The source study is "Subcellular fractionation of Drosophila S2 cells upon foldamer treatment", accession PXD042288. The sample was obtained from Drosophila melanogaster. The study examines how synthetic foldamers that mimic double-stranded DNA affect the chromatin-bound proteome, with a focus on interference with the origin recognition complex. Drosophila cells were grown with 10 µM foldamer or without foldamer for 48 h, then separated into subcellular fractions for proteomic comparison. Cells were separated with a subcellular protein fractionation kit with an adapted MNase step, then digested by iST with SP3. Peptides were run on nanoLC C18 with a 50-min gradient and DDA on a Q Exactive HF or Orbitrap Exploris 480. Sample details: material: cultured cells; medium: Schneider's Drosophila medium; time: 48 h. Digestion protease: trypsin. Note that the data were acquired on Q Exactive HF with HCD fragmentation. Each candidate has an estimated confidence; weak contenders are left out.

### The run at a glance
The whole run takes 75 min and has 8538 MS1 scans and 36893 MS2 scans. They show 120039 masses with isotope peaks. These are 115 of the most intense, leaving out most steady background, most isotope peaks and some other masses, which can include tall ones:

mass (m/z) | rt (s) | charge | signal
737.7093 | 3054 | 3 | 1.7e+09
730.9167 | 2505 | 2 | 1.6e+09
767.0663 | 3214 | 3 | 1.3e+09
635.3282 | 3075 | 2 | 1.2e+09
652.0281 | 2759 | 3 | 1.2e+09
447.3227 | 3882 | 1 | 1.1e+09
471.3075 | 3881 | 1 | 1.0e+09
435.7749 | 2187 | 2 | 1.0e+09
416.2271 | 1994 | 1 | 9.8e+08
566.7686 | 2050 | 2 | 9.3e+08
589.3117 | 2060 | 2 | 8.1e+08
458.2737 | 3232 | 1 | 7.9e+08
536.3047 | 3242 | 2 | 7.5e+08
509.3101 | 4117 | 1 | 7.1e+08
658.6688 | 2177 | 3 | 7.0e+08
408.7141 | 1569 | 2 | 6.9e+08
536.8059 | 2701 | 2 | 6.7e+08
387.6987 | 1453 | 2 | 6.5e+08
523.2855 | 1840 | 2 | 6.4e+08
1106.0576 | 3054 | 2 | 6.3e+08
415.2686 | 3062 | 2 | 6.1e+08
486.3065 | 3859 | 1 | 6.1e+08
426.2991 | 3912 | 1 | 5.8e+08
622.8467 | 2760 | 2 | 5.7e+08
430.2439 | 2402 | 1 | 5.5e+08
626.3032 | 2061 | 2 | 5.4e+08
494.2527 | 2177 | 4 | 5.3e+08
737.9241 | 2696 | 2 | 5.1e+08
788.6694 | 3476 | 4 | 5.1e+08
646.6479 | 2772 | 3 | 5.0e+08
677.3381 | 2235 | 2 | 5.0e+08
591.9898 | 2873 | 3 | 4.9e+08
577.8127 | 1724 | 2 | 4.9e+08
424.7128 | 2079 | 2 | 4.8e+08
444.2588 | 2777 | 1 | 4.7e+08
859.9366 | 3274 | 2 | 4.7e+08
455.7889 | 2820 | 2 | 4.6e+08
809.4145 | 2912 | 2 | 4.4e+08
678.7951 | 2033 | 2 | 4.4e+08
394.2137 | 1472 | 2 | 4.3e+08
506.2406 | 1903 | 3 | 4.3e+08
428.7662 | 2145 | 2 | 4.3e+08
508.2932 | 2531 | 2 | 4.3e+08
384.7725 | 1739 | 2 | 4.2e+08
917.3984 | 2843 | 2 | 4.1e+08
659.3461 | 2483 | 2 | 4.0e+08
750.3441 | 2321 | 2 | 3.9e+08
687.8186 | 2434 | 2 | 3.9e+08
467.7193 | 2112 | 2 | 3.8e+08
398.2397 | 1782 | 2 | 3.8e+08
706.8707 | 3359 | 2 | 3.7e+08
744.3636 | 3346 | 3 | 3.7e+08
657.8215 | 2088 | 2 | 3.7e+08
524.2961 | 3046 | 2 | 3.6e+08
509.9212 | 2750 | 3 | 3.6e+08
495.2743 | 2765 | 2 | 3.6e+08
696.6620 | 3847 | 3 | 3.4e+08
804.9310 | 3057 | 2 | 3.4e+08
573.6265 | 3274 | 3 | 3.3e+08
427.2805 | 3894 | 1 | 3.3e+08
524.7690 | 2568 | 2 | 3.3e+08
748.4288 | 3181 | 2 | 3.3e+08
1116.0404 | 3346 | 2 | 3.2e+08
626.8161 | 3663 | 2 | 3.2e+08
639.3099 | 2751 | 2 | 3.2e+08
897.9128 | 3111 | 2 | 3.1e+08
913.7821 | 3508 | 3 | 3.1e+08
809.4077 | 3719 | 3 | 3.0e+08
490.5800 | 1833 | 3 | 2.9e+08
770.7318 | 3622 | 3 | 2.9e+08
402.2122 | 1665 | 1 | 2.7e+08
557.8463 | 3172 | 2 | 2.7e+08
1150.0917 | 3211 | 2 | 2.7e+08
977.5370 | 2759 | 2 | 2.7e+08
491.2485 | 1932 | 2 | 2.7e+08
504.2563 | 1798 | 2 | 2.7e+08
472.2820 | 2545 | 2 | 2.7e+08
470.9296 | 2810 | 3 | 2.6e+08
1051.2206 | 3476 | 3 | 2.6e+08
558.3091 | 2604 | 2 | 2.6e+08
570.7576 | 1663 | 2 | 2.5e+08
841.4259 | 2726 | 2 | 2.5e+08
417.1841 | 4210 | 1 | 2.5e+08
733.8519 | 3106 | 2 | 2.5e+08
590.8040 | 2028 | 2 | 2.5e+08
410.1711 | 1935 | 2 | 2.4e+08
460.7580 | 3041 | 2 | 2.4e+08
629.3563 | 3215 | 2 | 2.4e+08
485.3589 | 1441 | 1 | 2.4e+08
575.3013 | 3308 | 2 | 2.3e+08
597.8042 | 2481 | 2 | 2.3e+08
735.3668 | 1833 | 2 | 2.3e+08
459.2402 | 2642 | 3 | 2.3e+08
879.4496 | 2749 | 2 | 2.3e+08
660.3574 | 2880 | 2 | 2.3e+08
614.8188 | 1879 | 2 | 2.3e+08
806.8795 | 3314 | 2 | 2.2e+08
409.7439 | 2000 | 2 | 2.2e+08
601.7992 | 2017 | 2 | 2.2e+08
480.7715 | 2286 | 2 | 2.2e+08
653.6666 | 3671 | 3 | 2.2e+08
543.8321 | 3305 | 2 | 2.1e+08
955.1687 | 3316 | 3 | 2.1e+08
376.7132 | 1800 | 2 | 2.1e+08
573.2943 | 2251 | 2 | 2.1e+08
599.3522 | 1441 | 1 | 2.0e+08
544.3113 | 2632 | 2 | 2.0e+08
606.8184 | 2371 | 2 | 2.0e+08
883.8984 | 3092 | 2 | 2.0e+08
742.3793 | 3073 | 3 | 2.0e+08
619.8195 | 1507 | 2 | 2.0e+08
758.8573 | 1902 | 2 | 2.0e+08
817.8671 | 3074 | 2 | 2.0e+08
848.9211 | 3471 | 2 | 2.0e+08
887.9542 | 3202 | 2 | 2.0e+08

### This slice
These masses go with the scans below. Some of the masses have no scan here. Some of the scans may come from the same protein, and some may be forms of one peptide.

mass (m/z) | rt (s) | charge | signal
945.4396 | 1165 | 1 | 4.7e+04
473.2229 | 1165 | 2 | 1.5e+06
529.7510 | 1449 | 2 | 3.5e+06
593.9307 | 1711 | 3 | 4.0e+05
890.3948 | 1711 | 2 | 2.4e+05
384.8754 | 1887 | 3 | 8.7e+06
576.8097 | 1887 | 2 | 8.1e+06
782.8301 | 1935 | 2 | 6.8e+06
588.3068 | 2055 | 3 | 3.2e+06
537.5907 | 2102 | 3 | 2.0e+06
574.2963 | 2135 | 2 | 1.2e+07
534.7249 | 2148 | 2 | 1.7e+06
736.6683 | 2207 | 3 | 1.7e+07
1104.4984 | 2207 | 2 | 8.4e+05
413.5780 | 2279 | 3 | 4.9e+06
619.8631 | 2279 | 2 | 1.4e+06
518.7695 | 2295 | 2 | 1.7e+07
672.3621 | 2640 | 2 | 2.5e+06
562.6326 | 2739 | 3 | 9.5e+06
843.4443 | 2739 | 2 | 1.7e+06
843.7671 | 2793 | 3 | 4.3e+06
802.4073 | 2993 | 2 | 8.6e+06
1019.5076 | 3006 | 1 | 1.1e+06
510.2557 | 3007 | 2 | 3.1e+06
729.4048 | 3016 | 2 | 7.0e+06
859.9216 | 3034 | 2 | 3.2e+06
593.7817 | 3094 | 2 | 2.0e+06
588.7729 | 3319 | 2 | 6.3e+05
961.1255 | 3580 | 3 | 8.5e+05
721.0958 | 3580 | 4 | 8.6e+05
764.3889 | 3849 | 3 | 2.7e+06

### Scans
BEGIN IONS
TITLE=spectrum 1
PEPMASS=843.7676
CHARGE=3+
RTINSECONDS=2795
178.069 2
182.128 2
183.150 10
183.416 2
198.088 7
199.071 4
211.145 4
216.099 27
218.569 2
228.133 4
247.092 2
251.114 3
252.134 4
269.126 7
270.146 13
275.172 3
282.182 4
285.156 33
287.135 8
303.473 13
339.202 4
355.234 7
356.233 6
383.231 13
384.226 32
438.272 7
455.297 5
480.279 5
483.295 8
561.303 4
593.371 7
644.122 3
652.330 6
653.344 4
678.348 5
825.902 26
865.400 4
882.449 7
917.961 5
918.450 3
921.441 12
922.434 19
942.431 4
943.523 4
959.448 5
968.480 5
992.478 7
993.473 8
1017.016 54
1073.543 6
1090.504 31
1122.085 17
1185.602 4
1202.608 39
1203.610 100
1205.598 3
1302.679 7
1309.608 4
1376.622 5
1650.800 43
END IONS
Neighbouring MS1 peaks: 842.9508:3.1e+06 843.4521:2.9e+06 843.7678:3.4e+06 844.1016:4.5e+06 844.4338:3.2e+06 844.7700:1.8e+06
Proposed sequence: NTAPIPTALPSTFKPQGTTSEDGAK
Conf.: 90%
From: 26S proteasome non-ATPase regulatory subunit 1 (Rpn2, Q9V3P6)
Annotated peaks:
198.088 b2-H2O
199.071 b2-NH3
216.099 b2
252.134 internal-TAP-H2O
269.126 b3-H2O
270.146 internal-TAP
275.172 y3
282.182 internal-API
287.135 b3
383.231 internal-TAPI
480.279 internal-PIPTA
561.303 internal-PSTFK
593.371 internal-PIPTAL
678.348 b7-NH3
825.902 y16^2
865.400 y9
882.449 y17^2
917.961 y18^2
968.480 y19^2
1017.016 y20^2
1090.504 y11
1122.085 y22^2
1650.800 y16
Probably mixed in: GVQVVPIAPGDGSTYPK [z=2] - b3 285.156, b4 384.226, b5 483.295, y6 652.330, y12 1202.608

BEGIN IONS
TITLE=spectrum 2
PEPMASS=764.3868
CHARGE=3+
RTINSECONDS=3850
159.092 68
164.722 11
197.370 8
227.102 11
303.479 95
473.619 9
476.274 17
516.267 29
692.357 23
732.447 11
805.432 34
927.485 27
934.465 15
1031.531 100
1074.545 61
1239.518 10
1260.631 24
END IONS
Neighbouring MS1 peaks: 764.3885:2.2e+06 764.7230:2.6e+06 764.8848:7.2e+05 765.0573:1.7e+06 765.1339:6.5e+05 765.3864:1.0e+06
Proposed sequence: KLDNIVDEFWPEISESIEK
Conf.: 90%
From: 26S proteasome non-ATPase regulatory subunit 1 (Rpn2, Q9V3P6)
Annotated peaks:
159.092 imm(W)
227.102 internal-PE
476.274 y4
516.267 y9^2
692.357 y6
805.432 y7
927.485 b8
934.465 y8
1031.531 y9
1074.545 b9
1260.631 b10

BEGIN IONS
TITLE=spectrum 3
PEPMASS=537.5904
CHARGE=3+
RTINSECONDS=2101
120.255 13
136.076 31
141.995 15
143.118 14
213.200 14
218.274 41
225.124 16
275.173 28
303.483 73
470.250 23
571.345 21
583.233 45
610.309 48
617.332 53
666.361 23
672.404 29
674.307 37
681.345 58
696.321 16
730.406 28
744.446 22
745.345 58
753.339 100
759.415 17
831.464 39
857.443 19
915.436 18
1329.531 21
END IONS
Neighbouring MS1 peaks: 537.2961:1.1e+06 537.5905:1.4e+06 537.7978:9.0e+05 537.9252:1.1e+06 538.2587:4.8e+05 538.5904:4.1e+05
Proposed sequence: HGGC[+58.0055]LGLGLAGM[+15.9949]GTHR
Conf.: 90%
From: 26S proteasome non-ATPase regulatory subunit 1 (Rpn2, Q9V3P6)
Annotated peaks:
470.250 y4
583.233 b6
610.309 y6-CH4SO
674.307 y6
681.345 y7-CH4SO
696.321 b7
745.345 y7
753.339 b8

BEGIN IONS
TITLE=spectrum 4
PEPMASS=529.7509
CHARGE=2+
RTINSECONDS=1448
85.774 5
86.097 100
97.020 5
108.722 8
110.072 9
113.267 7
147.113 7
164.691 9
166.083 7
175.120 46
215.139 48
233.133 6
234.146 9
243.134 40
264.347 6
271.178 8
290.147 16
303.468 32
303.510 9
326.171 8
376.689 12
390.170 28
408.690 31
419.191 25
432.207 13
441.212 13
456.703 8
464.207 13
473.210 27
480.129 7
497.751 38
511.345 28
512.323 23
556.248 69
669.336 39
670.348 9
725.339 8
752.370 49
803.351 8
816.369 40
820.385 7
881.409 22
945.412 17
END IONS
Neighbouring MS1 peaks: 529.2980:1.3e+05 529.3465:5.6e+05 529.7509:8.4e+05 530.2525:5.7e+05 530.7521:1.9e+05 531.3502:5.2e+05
Proposed sequence: IEM[Oxidation]LHEDR
Conf.: 99%
From: 26S proteasome non-ATPase regulatory subunit 1 (Rpn2, Q9V3P6)
Annotated peaks:
86.097 imm(L/I)
110.072 imm(H)
175.120 y1
215.139 a2
243.134 b2
290.147 y2
326.171 b3-CH4SO
376.689 y6-CH4SO^2
390.170 b3
408.690 y6^2
419.191 y3
441.212 y7-CH4SO^2
464.207 y7-H2O^2
473.210 y7^2
497.751 prec-CH4SO^2
556.248 y4
669.336 y5
752.370 y6-CH4SO
816.369 y6
820.385 b7-CH4SO
881.409 y7-CH4SO
945.412 y7

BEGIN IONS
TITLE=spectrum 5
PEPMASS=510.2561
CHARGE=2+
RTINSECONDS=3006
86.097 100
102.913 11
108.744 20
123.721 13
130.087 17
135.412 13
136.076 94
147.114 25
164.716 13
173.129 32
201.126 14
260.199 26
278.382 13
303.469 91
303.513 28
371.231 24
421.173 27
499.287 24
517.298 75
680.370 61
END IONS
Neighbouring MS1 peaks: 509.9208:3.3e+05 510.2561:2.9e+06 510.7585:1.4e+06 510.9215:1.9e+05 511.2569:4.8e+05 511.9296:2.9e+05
Proposed sequence: [Gln->pyro-Glu]-QDLYEQLK
Conf.: 99%
From: 26S proteasome non-ATPase regulatory subunit 1 (Rpn2, Q9V3P6)
Annotated peaks:
86.097 imm(L/I)
130.087 y1-NH3
136.076 imm(Y)
147.114 y1
260.199 y2
371.231 y3-NH3
421.173 internal-YEQ
499.287 y4-H2O
517.298 y4
680.370 y5

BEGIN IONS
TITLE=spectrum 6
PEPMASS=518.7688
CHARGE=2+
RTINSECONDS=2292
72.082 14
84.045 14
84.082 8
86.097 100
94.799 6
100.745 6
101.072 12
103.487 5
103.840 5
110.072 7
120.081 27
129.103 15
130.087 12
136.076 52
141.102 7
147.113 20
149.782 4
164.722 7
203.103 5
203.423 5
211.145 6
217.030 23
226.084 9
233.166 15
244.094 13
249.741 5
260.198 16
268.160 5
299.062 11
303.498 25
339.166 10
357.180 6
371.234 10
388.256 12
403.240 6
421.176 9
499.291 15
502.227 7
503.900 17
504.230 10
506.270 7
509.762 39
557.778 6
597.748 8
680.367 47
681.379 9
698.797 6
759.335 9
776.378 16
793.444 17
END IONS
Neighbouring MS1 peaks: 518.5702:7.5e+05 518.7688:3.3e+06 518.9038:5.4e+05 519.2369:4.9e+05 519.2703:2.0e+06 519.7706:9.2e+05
Relative to scan 5, this peptide measures about 17.03 Da heavier. Recurring here: that scan's y1, y2 and y5.
Proposed sequence: QDLYEQLK
Conf.: 99%
From: 26S proteasome non-ATPase regulatory subunit 1 (Rpn2, Q9V3P6)
Annotated peaks:
84.045 imm(E-H2O)
84.082 imm(K-NH3)
86.097 imm(L/I)
101.072 a1
129.103 y1-H2O
130.087 y1-NH3
136.076 imm(Y)
147.113 y1
226.084 b2-H2O
244.094 b2
260.198 y2
339.166 b3-H2O
357.180 b3
371.234 y3-NH3
388.256 y3
421.176 internal-YEQ
499.291 y4-H2O
502.227 b4-H2O
509.762 prec-H2O^2
680.367 y5
759.335 b6-H2O
793.444 y6

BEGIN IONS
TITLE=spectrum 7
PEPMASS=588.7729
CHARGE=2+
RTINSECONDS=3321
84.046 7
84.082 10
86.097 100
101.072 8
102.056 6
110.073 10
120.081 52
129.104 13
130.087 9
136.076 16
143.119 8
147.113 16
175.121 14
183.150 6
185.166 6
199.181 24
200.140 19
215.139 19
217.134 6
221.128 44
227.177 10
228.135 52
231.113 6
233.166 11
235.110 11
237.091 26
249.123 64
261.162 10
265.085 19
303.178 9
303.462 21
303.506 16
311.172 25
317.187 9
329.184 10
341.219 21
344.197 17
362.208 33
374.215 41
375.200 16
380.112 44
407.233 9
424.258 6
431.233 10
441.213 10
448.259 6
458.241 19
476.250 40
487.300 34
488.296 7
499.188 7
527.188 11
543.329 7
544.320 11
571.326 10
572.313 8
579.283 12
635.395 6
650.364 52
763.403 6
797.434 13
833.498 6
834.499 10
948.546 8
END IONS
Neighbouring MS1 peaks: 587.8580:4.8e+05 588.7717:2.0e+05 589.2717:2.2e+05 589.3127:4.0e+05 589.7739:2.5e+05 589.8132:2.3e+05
Proposed sequence: C[+47.9847]IDFYIAQR
Conf.: 40%
Close rivals: other (prob. 60%)
From: 26S proteasome non-ATPase regulatory subunit 1 (Rpn2, Q9V3P6), if the peptide is right
Annotated peaks:
84.046 imm(Q-NH3)
86.097 imm(L/I)
101.072 imm(Q)
120.081 imm(F)
136.076 imm(Y)
175.121 y1
237.091 a2
265.085 b2
303.178 y2
374.215 y3
380.112 b3
476.250 internal-YIAQ
487.300 y4
499.188 a4
527.188 b4
650.364 y5
797.434 y6

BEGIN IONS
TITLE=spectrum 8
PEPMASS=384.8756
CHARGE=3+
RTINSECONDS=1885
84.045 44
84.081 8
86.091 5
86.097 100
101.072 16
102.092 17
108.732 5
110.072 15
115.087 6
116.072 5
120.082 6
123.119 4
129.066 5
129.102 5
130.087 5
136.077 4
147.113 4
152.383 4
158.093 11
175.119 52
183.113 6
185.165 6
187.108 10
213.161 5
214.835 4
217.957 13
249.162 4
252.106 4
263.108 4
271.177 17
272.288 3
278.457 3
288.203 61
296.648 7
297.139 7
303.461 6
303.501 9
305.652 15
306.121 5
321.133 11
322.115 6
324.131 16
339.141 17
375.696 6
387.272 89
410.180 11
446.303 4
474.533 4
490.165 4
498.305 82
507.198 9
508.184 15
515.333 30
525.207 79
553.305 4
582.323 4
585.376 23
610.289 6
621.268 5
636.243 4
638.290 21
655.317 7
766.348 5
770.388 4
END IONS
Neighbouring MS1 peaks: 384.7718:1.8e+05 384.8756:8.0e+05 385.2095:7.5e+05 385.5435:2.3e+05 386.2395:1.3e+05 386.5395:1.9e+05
Proposed sequence: SNHADLQVLR
Conf.: 99%
From: 26S proteasome non-ATPase regulatory subunit 1 (Rpn2, Q9V3P6)
Annotated peaks:
84.045 imm(Q-NH3)
86.097 imm(L/I)
101.072 imm(Q)
110.072 imm(H)
158.093 y1-NH3
175.119 y1
185.165 internal-VL-CO
213.161 internal-VL
263.108 b5^2
271.177 y2-NH3
288.203 y2
321.133 b3-H2O
322.115 b3-NH3
324.131 internal-HAD
339.141 b3
387.272 y3
410.180 b4
498.305 y4-NH3
507.198 b5-H2O
508.184 b5-NH3
515.333 y4
525.207 b5
621.268 b6-NH3
638.290 b6
766.348 b7

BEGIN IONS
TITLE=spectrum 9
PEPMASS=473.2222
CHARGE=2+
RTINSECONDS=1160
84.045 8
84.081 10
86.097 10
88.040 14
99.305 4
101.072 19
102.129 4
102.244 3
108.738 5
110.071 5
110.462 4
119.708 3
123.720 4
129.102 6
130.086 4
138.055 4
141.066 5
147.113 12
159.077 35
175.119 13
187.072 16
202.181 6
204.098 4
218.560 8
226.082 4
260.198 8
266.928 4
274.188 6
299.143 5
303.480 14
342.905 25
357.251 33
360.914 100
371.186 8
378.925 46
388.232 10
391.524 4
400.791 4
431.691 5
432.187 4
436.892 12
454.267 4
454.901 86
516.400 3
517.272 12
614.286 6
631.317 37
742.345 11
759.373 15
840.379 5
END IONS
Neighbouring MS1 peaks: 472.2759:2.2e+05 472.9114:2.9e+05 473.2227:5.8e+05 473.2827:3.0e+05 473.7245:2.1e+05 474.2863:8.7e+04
Proposed sequence: DAQNENVR
Conf.: 99%
From: 26S proteasome non-ATPase regulatory subunit 1 (Rpn2, Q9V3P6)
Annotated peaks:
84.045 imm(E-H2O)
88.040 a1
101.072 imm(Q)
159.077 a2
175.119 y1
187.072 b2
274.188 y2
371.186 y6-H2O^2
388.232 y3
517.272 y4
614.286 y5-NH3
631.317 y5
742.345 y6-NH3
759.373 y6

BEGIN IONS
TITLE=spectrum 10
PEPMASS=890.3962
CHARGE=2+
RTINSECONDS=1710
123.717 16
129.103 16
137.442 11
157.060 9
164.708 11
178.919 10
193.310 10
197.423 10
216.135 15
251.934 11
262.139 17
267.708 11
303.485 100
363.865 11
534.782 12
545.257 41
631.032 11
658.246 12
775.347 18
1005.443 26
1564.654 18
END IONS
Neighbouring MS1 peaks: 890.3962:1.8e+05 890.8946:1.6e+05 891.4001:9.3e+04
Proposed sequence: SKSDEDITEETPADDK
Conf.: 90%
From: 26S proteasome non-ATPase regulatory subunit 1 (Rpn2, Q9V3P6)
Annotated peaks:
129.103 y1-H2O
216.135 b2
262.139 y2
545.257 y5
775.347 b7
1005.443 b9
1564.654 y14

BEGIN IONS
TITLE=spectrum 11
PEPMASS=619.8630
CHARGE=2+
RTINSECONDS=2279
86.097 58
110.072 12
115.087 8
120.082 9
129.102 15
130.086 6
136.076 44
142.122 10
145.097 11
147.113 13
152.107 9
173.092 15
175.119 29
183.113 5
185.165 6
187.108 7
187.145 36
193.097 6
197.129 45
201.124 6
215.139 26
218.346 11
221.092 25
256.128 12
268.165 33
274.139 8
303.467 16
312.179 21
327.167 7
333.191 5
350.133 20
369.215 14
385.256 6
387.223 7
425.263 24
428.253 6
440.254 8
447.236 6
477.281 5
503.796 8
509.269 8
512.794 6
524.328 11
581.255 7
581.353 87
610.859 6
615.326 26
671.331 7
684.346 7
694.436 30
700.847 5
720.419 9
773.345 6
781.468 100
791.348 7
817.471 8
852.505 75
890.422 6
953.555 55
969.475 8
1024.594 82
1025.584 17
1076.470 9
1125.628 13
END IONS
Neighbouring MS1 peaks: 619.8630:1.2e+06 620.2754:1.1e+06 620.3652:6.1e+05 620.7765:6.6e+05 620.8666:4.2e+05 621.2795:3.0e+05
Proposed sequence: LTATASLGVIHR
Conf.: 99%
From: 26S proteasome non-ATPase regulatory subunit 1 (Rpn2, Q9V3P6)
Annotated peaks:
86.097 imm(L/I)
110.072 imm(H)
145.097 internal-TA-CO
173.092 internal-TA
175.119 y1
183.113 internal-SL-H2O
187.145 a2
197.129 b2-H2O
201.124 internal-SL
215.139 b2
256.128 internal-TAT-H2O
268.165 b3-H2O
274.139 internal-TAT
312.179 y2
369.215 b4-H2O
387.223 b4
425.263 y3
440.254 b5-H2O
477.281 y9^2
503.796 y10-H2O^2
512.794 y10^2
524.328 y4
581.353 y5
610.859 prec-H2O^2
694.436 y6
781.468 y7
852.505 y8
953.555 y9
1024.594 y10
1125.628 y11

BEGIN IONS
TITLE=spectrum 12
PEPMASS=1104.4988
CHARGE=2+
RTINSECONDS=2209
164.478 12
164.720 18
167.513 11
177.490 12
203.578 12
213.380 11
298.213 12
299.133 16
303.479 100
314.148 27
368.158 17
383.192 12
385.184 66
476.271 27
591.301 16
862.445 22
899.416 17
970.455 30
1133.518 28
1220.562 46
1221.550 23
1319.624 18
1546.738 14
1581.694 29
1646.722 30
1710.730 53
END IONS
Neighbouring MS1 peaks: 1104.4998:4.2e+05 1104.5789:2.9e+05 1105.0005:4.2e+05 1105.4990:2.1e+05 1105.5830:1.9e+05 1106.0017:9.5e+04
Proposed sequence: NAQAIEDM[Oxidation]VSYAQETQHEK
Conf.: 99%
From: 26S proteasome non-ATPase regulatory subunit 1 (Rpn2, Q9V3P6)
Annotated peaks:
314.148 b3
368.158 b4-NH3
385.184 b4
899.416 y7
970.455 y8
1133.518 y9
1220.562 y10
1319.624 y11
1581.694 y13
1646.722 y14-CH4SO
1710.730 y14

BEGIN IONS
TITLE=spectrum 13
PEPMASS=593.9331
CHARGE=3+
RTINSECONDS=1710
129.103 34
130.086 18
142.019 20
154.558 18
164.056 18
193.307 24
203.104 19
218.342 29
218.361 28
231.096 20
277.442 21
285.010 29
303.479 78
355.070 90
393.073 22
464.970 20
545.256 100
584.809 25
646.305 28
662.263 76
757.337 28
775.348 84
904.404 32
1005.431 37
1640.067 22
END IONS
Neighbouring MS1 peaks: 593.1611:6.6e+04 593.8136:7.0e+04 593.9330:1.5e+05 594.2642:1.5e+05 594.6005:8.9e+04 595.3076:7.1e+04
The same neutral mass as scan 10, at another charge and at about the same time. Recurring here: that scan's b7, b9 and y5.
Proposed sequence: SKSDEDITEETPADDK
Conf.: 90%
From: 26S proteasome non-ATPase regulatory subunit 1 (Rpn2, Q9V3P6)
Annotated peaks:
129.103 y1-H2O
130.086 y1-NH3
203.104 internal-TE-CO
231.096 internal-TE
545.256 y5
646.305 y6
662.263 b6
757.337 b7-H2O
775.348 b7
1005.431 b9

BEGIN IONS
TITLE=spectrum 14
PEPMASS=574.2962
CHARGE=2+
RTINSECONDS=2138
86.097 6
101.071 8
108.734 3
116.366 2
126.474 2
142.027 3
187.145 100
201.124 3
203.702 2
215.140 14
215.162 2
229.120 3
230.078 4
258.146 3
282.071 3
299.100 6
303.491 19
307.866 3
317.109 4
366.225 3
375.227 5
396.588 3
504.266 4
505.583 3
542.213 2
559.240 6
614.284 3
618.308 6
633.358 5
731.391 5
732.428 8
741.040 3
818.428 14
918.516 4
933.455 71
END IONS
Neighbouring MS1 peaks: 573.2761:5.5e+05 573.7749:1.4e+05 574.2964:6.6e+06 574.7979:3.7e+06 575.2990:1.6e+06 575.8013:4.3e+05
Proposed sequence: TIDSLNEVEK
Conf.: 99%
From: 26S proteasome non-ATPase regulatory subunit 1 (Rpn2, Q9V3P6)
Annotated peaks:
86.097 imm(L/I)
187.145 a2
201.124 internal-SL
215.140 b2
229.120 internal-ID
258.146 y2-H2O
375.227 y3
504.266 y4
618.308 y5
731.391 y6
818.428 y7
933.455 y8

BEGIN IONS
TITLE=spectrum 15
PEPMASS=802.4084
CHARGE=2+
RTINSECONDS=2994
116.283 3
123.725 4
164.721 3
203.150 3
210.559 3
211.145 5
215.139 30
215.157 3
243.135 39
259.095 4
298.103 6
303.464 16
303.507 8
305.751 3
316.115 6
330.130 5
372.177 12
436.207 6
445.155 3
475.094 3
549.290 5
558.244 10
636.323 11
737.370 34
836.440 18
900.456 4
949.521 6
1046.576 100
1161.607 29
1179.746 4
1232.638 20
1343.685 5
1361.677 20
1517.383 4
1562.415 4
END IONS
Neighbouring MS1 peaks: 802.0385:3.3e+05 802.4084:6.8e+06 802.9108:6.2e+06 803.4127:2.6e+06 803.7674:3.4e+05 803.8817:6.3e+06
Proposed sequence: LEEADPLVTSLSSDK
Conf.: 99%
From: 26S proteasome non-ATPase regulatory subunit 1 (Rpn2, Q9V3P6)
Annotated peaks:
211.145 internal-PL
215.139 a2
243.135 b2
259.095 internal-EE
298.103 internal-EAD-H2O
316.115 internal-EAD
330.130 internal-EEA
372.177 b3
436.207 y4
445.155 internal-EEAD
549.290 y5
558.244 b5
636.323 y6
737.370 y7
836.440 y8
949.521 y9
1046.576 y10
1161.607 y11
1232.638 y12
1343.685 y13-H2O
1361.677 y13

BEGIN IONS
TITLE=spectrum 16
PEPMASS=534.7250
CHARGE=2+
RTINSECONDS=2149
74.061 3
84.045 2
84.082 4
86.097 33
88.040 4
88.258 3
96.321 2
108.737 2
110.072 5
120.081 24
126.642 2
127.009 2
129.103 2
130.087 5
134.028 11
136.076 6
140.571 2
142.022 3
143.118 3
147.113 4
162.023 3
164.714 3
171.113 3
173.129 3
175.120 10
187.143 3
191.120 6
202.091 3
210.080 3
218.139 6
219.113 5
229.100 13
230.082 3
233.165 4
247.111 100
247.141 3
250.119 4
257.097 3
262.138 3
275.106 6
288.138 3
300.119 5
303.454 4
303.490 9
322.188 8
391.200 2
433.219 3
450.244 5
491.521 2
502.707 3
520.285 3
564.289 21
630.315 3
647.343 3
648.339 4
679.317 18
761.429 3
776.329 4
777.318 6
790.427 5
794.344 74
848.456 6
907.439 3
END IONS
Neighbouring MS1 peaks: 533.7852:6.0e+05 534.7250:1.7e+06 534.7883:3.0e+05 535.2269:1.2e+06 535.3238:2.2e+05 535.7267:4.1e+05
Proposed sequence: C[+58.0055]LDDNQFR
Conf.: 90%
From: 26S proteasome non-ATPase regulatory subunit 1 (Rpn2, Q9V3P6)
Annotated peaks:
84.045 imm(Q-NH3)
86.097 imm(L/I)
88.040 imm(D)
120.081 imm(F)
134.028 a1
175.120 y1
247.111 a2
257.097 b2-H2O
275.106 b2
322.188 y2
433.219 y3-NH3
450.244 y3
564.289 y4
679.317 y5
776.329 y6-H2O
777.318 y6-NH3
794.344 y6

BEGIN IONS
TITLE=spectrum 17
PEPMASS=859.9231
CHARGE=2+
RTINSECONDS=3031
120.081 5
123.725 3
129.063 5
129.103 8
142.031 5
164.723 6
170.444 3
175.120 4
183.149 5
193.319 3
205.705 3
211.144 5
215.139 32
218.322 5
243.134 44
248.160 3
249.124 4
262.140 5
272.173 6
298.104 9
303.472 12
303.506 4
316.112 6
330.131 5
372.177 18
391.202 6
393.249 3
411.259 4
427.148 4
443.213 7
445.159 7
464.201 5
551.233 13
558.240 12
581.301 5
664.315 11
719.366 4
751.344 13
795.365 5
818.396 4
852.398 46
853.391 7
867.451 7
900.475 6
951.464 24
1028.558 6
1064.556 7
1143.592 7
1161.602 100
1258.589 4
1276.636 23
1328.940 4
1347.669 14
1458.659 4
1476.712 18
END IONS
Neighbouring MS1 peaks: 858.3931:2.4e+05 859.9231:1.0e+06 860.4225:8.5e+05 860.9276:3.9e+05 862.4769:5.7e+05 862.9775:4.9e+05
Relative to scan 15, this peptide measures about 115.03 Da heavier. The peaks in common include that scan's b2, b3 and b5. Shifted by that mass: scan 15's y4 to 551.233 (y5 here), y5 to 664.315 (y6 here), y6 to 751.344 (y7 here), y7 to 852.398 (y8 here), y8 to 951.464 (y9 here).
Proposed sequence: LEEADPLVTSLSSDKD
Conf.: 99%
From: 26S proteasome non-ATPase regulatory subunit 1 (Rpn2, Q9V3P6)
Annotated peaks:
183.149 internal-PL-CO
211.144 internal-PL
215.139 a2
243.134 b2
262.140 y2
298.104 internal-EAD-H2O
316.112 internal-EAD
330.131 internal-EEA
372.177 b3
411.259 internal-PLVT
443.213 b4
445.159 internal-EEAD
464.201 y4
551.233 y5
558.240 b5
581.301 y11^2
664.315 y6
751.344 y7
852.398 y8
867.451 b8
951.464 y9
1064.556 y10
1143.592 y11-H2O
1161.602 y11
1276.636 y12
1347.669 y13
1476.712 y14

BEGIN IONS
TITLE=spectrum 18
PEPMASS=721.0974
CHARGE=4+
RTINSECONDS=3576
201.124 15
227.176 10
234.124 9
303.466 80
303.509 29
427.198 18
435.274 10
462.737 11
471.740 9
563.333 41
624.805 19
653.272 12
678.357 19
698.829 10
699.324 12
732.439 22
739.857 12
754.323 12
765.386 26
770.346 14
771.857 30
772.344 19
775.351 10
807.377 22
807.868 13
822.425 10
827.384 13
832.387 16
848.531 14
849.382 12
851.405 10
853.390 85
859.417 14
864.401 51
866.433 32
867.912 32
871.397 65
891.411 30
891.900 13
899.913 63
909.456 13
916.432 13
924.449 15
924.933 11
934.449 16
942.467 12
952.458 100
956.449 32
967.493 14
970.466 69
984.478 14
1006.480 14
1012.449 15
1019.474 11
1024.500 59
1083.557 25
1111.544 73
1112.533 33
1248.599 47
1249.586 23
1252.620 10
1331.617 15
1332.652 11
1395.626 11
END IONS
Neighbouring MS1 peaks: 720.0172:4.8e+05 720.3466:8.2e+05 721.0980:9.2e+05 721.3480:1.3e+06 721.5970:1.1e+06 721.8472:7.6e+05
Proposed sequence: VSIC[+58.0055]HTATVIANAFM[+15.9949]HSGTTSDQFLR
Conf.: 90%
From: 26S proteasome non-ATPase regulatory subunit 1 (Rpn2, Q9V3P6)
Annotated peaks:
201.124 internal-SI
427.198 b8-H2O^2
435.274 y3
563.333 y4
624.805 y11^2
678.357 y5
699.324 b6
739.857 y13-CH4SO^2
765.386 y6
770.346 b7
771.857 y13^2
807.377 y14^2
853.390 b8-H2O
864.401 y15^2
866.433 y7
867.912 y16-CH4SO^2
871.397 b8
891.411 y16-NH3^2
899.913 y16^2
942.467 a9
952.458 b9-H2O
956.449 y17^2
967.493 y8
970.466 b9
1006.480 y9-H2O
1024.500 y9
1083.557 b10
1111.544 y10
1248.599 y11
1395.626 y12

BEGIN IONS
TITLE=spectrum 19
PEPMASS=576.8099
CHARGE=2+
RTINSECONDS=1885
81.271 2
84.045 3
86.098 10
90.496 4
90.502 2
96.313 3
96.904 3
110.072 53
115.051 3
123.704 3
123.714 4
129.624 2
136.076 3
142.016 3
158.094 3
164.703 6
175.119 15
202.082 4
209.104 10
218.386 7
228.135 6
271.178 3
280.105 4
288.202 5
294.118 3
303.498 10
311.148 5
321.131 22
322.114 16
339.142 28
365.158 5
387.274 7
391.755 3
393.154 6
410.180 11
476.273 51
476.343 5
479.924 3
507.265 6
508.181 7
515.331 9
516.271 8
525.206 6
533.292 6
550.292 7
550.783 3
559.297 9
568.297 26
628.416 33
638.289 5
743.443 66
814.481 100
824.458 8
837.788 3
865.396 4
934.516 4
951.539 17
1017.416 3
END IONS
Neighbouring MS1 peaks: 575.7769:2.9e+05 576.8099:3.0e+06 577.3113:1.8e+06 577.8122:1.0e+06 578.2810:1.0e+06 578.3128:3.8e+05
Same neutral mass as scan 8, in a different charge state and at about the same time. Recurring here: scan 8's b3, b4, b5, b6, y1, y2, y3 and y4.
Proposed sequence: SNHADLQVLR
Conf.: 99%
From: 26S proteasome non-ATPase regulatory subunit 1 (Rpn2, Q9V3P6)
Annotated peaks:
84.045 imm(Q-NH3)
86.098 imm(L/I)
110.072 imm(H)
158.094 y1-NH3
175.119 y1
202.082 b2
209.104 internal-HA
228.135 internal-QV
271.178 y2-NH3
288.202 y2
311.148 a3
321.131 b3-H2O
322.114 b3-NH3
339.142 b3
387.274 y3
393.154 b4-NH3
410.180 b4
476.273 y8^2
508.181 b5-NH3
515.331 y4
525.206 b5
533.292 y9^2
568.297 prec-NH3^2
628.416 y5
638.289 b6
743.443 y6
814.481 y7
934.516 y8-NH3
951.539 y8

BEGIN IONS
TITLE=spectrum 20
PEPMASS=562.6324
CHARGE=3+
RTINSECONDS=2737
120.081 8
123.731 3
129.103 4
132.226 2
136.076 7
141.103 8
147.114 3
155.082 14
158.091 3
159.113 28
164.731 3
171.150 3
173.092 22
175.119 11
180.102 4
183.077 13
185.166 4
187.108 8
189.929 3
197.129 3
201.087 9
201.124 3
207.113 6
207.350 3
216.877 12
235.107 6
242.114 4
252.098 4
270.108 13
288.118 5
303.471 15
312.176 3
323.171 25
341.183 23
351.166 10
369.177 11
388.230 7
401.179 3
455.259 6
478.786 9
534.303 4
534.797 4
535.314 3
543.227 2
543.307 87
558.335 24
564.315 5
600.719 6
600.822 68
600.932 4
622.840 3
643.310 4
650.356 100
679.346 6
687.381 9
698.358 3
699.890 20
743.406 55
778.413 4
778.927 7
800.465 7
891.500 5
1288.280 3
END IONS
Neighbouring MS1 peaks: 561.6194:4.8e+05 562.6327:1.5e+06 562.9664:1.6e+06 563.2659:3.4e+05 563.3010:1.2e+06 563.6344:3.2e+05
Proposed sequence: EASVVDERLEGIVNR
Conf.: 99%
From: 26S proteasome non-ATPase regulatory subunit 1 (Rpn2, Q9V3P6)
Annotated peaks:
158.091 y1-NH3
159.113 internal-SV-CO
173.092 a2
175.119 y1
183.077 b2-H2O
187.108 internal-SV
201.087 b2
270.108 b3-H2O
288.118 b3
369.177 b4-H2O
388.230 y3
401.179 internal-DER
478.786 y8^2
534.303 y9-H2O^2
534.797 y9-NH3^2
543.307 y9^2
558.335 y5
600.822 y10^2
650.356 y11^2
687.381 y6
699.890 y12^2
743.406 y13^2
778.927 y14^2
800.465 y7

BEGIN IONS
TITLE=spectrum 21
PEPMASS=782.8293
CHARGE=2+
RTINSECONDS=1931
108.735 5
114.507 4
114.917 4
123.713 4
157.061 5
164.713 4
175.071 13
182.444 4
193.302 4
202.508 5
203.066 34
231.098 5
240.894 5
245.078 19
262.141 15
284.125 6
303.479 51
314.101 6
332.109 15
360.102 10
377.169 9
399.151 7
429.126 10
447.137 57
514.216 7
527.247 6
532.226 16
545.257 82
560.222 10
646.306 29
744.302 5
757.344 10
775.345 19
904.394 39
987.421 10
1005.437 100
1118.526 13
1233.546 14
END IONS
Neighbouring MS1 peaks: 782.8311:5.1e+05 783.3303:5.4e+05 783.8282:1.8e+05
Relative to scan 13, this peptide measures about 215.13 Da lighter. Recurring here: scan 13's y5 and y6. Shifted by that mass: that scan's b6 to 447.137 (b4 here), b7 to 560.222 (b5 here).
Proposed sequence: SDEDITEETPADDK
Conf.: 99%
From: 26S proteasome non-ATPase regulatory subunit 1 (Rpn2, Q9V3P6)
Annotated peaks:
175.071 a2
203.066 b2
231.098 internal-TE
245.078 internal-DE
262.141 y2
284.125 internal-PAD
314.101 b3-H2O
332.109 b3
360.102 internal-DED
377.169 y3
399.151 internal-PADD
429.126 b4-H2O
447.137 b4
527.247 y5-H2O
532.226 a5
545.257 y5
560.222 b5
646.306 y6
757.344 y7-H2O
775.345 y7
904.394 y8
987.421 y9-H2O
1005.437 y9
1118.526 y10
1233.546 y11

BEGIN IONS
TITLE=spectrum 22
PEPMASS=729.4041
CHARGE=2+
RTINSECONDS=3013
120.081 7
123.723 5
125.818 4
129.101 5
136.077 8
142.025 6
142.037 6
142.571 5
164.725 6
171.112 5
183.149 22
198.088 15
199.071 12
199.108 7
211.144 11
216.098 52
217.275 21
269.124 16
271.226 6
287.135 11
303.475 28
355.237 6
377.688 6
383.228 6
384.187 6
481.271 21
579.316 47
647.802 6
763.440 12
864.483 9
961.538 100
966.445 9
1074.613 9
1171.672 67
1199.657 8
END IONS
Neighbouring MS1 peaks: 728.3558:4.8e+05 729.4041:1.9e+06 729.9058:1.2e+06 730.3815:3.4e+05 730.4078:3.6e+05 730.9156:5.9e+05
Relative to scan 1, the neutral mass is about 1071.49 Da lighter. Recurring here: that scan's b2 and b3. Shifted by that mass, divided by the ion's charge: scan 1's y16 to 579.316 (y5 here), y20^2 to 481.271 (y9^2 here).
Proposed sequence: NTAPIPTALPSTFK
Conf.: 99%
From: 26S proteasome non-ATPase regulatory subunit 1 (Rpn2, Q9V3P6)
Annotated peaks:
120.081 imm(F)
129.101 y1-H2O
171.112 internal-PT-CO
183.149 internal-PI-CO
198.088 b2-H2O
199.071 b2-NH3
199.108 internal-PT
211.144 internal-PI
216.098 b2
269.124 b3-H2O
287.135 b3
383.228 internal-TAPI
384.187 b4
481.271 y9^2
579.316 y5
763.440 y7
864.483 y8
961.538 y9
1074.613 y10
1171.672 y11

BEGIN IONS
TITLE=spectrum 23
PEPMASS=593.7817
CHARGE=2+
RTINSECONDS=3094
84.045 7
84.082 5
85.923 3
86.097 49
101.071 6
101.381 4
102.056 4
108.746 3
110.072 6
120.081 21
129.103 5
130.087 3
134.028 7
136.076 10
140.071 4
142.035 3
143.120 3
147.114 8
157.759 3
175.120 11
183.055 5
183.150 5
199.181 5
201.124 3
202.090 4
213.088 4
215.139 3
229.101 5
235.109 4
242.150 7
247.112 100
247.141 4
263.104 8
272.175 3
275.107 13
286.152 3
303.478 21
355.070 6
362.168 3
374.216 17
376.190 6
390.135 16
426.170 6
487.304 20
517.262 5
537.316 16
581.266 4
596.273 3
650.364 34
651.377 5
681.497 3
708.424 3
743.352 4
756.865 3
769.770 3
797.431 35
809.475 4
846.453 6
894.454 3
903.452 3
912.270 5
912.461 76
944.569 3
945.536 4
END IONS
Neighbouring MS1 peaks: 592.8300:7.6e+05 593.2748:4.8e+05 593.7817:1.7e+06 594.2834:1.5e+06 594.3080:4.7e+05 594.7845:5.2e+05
Proposed sequence: C[+58.0055]IDFYIAQR
Conf.: 90%
From: 26S proteasome non-ATPase regulatory subunit 1 (Rpn2, Q9V3P6)
Annotated peaks:
84.045 imm(Q-NH3)
86.097 imm(L/I)
101.071 imm(Q)
120.081 imm(F)
134.028 a1
136.076 imm(Y)
175.120 y1
235.109 internal-DF-CO
247.112 a2
263.104 internal-DF
275.107 b2
286.152 y2-NH3
374.216 y3
376.190 internal-IDF
390.135 b3
426.170 internal-DFY
487.304 y4
650.364 y5
797.431 y6
894.454 y7-H2O
912.461 y7

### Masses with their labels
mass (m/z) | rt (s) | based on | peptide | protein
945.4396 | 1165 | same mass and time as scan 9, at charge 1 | DAQNENVR | Rpn2
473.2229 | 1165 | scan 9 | DAQNENVR | Rpn2
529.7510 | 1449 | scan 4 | IEM[Oxidation]LHEDR | Rpn2
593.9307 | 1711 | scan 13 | SKSDEDITEETPADDK | Rpn2
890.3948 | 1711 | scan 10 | SKSDEDITEETPADDK | Rpn2
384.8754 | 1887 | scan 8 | SNHADLQVLR | Rpn2
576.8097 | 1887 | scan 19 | SNHADLQVLR | Rpn2
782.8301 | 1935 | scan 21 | SDEDITEETPADDK | Rpn2
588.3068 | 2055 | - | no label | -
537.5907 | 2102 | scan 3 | HGGC[+58.0055]LGLGLAGM[+15.9949]GTHR | Rpn2
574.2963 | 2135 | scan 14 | TIDSLNEVEK | Rpn2
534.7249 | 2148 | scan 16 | C[+58.0055]LDDNQFR | Rpn2
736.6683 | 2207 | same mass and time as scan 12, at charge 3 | NAQAIEDM[Oxidation]VSYAQETQHEK | Rpn2
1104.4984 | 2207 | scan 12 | NAQAIEDM[Oxidation]VSYAQETQHEK | Rpn2
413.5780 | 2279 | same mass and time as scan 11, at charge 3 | LTATASLGVIHR | Rpn2
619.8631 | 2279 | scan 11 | LTATASLGVIHR | Rpn2
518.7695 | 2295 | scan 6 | QDLYEQLK | Rpn2
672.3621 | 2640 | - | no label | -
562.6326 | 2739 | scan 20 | EASVVDERLEGIVNR | Rpn2
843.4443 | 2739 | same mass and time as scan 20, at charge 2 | EASVVDERLEGIVNR | Rpn2
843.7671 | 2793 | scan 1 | NTAPIPTALPSTFKPQGTTSEDGAK | Rpn2
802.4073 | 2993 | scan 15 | LEEADPLVTSLSSDK | Rpn2
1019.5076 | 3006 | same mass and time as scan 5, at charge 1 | [Gln->pyro-Glu]-QDLYEQLK | Rpn2
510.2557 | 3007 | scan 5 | [Gln->pyro-Glu]-QDLYEQLK | Rpn2
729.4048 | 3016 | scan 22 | NTAPIPTALPSTFK | Rpn2
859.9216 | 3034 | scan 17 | LEEADPLVTSLSSDKD | Rpn2
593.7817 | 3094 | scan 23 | C[+58.0055]IDFYIAQR | Rpn2
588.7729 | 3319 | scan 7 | C[+47.9847]IDFYIAQR (only a guess) | Rpn2, if the peptide is right
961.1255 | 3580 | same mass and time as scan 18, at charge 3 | VSIC[+58.0055]HTATVIANAFM[+15.9949]HSGTTSDQFLR | Rpn2
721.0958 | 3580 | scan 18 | VSIC[+58.0055]HTATVIANAFM[+15.9949]HSGTTSDQFLR | Rpn2
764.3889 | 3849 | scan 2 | KLDNIVDEFWPEISESIEK | Rpn2

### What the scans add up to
- Scans 1, 2, 3, 4, 5, 6, 8, 9, 10, 11, 12, 13, 14, 15, 16, 17, 18, 19, 20, 21, 22 and 23: 19 peptides of 26S proteasome non-ATPase regulatory subunit 1 (Rpn2, Q9V3P6). These scans cover residues 27-53, 105-113, 122-136, 141-148, 273-297, 303-318, 322-331, 360-369, 377-402, 417-428, 482-513, 540-558 and 575-590 of its 1020 residues. Scan 7 may belong here too.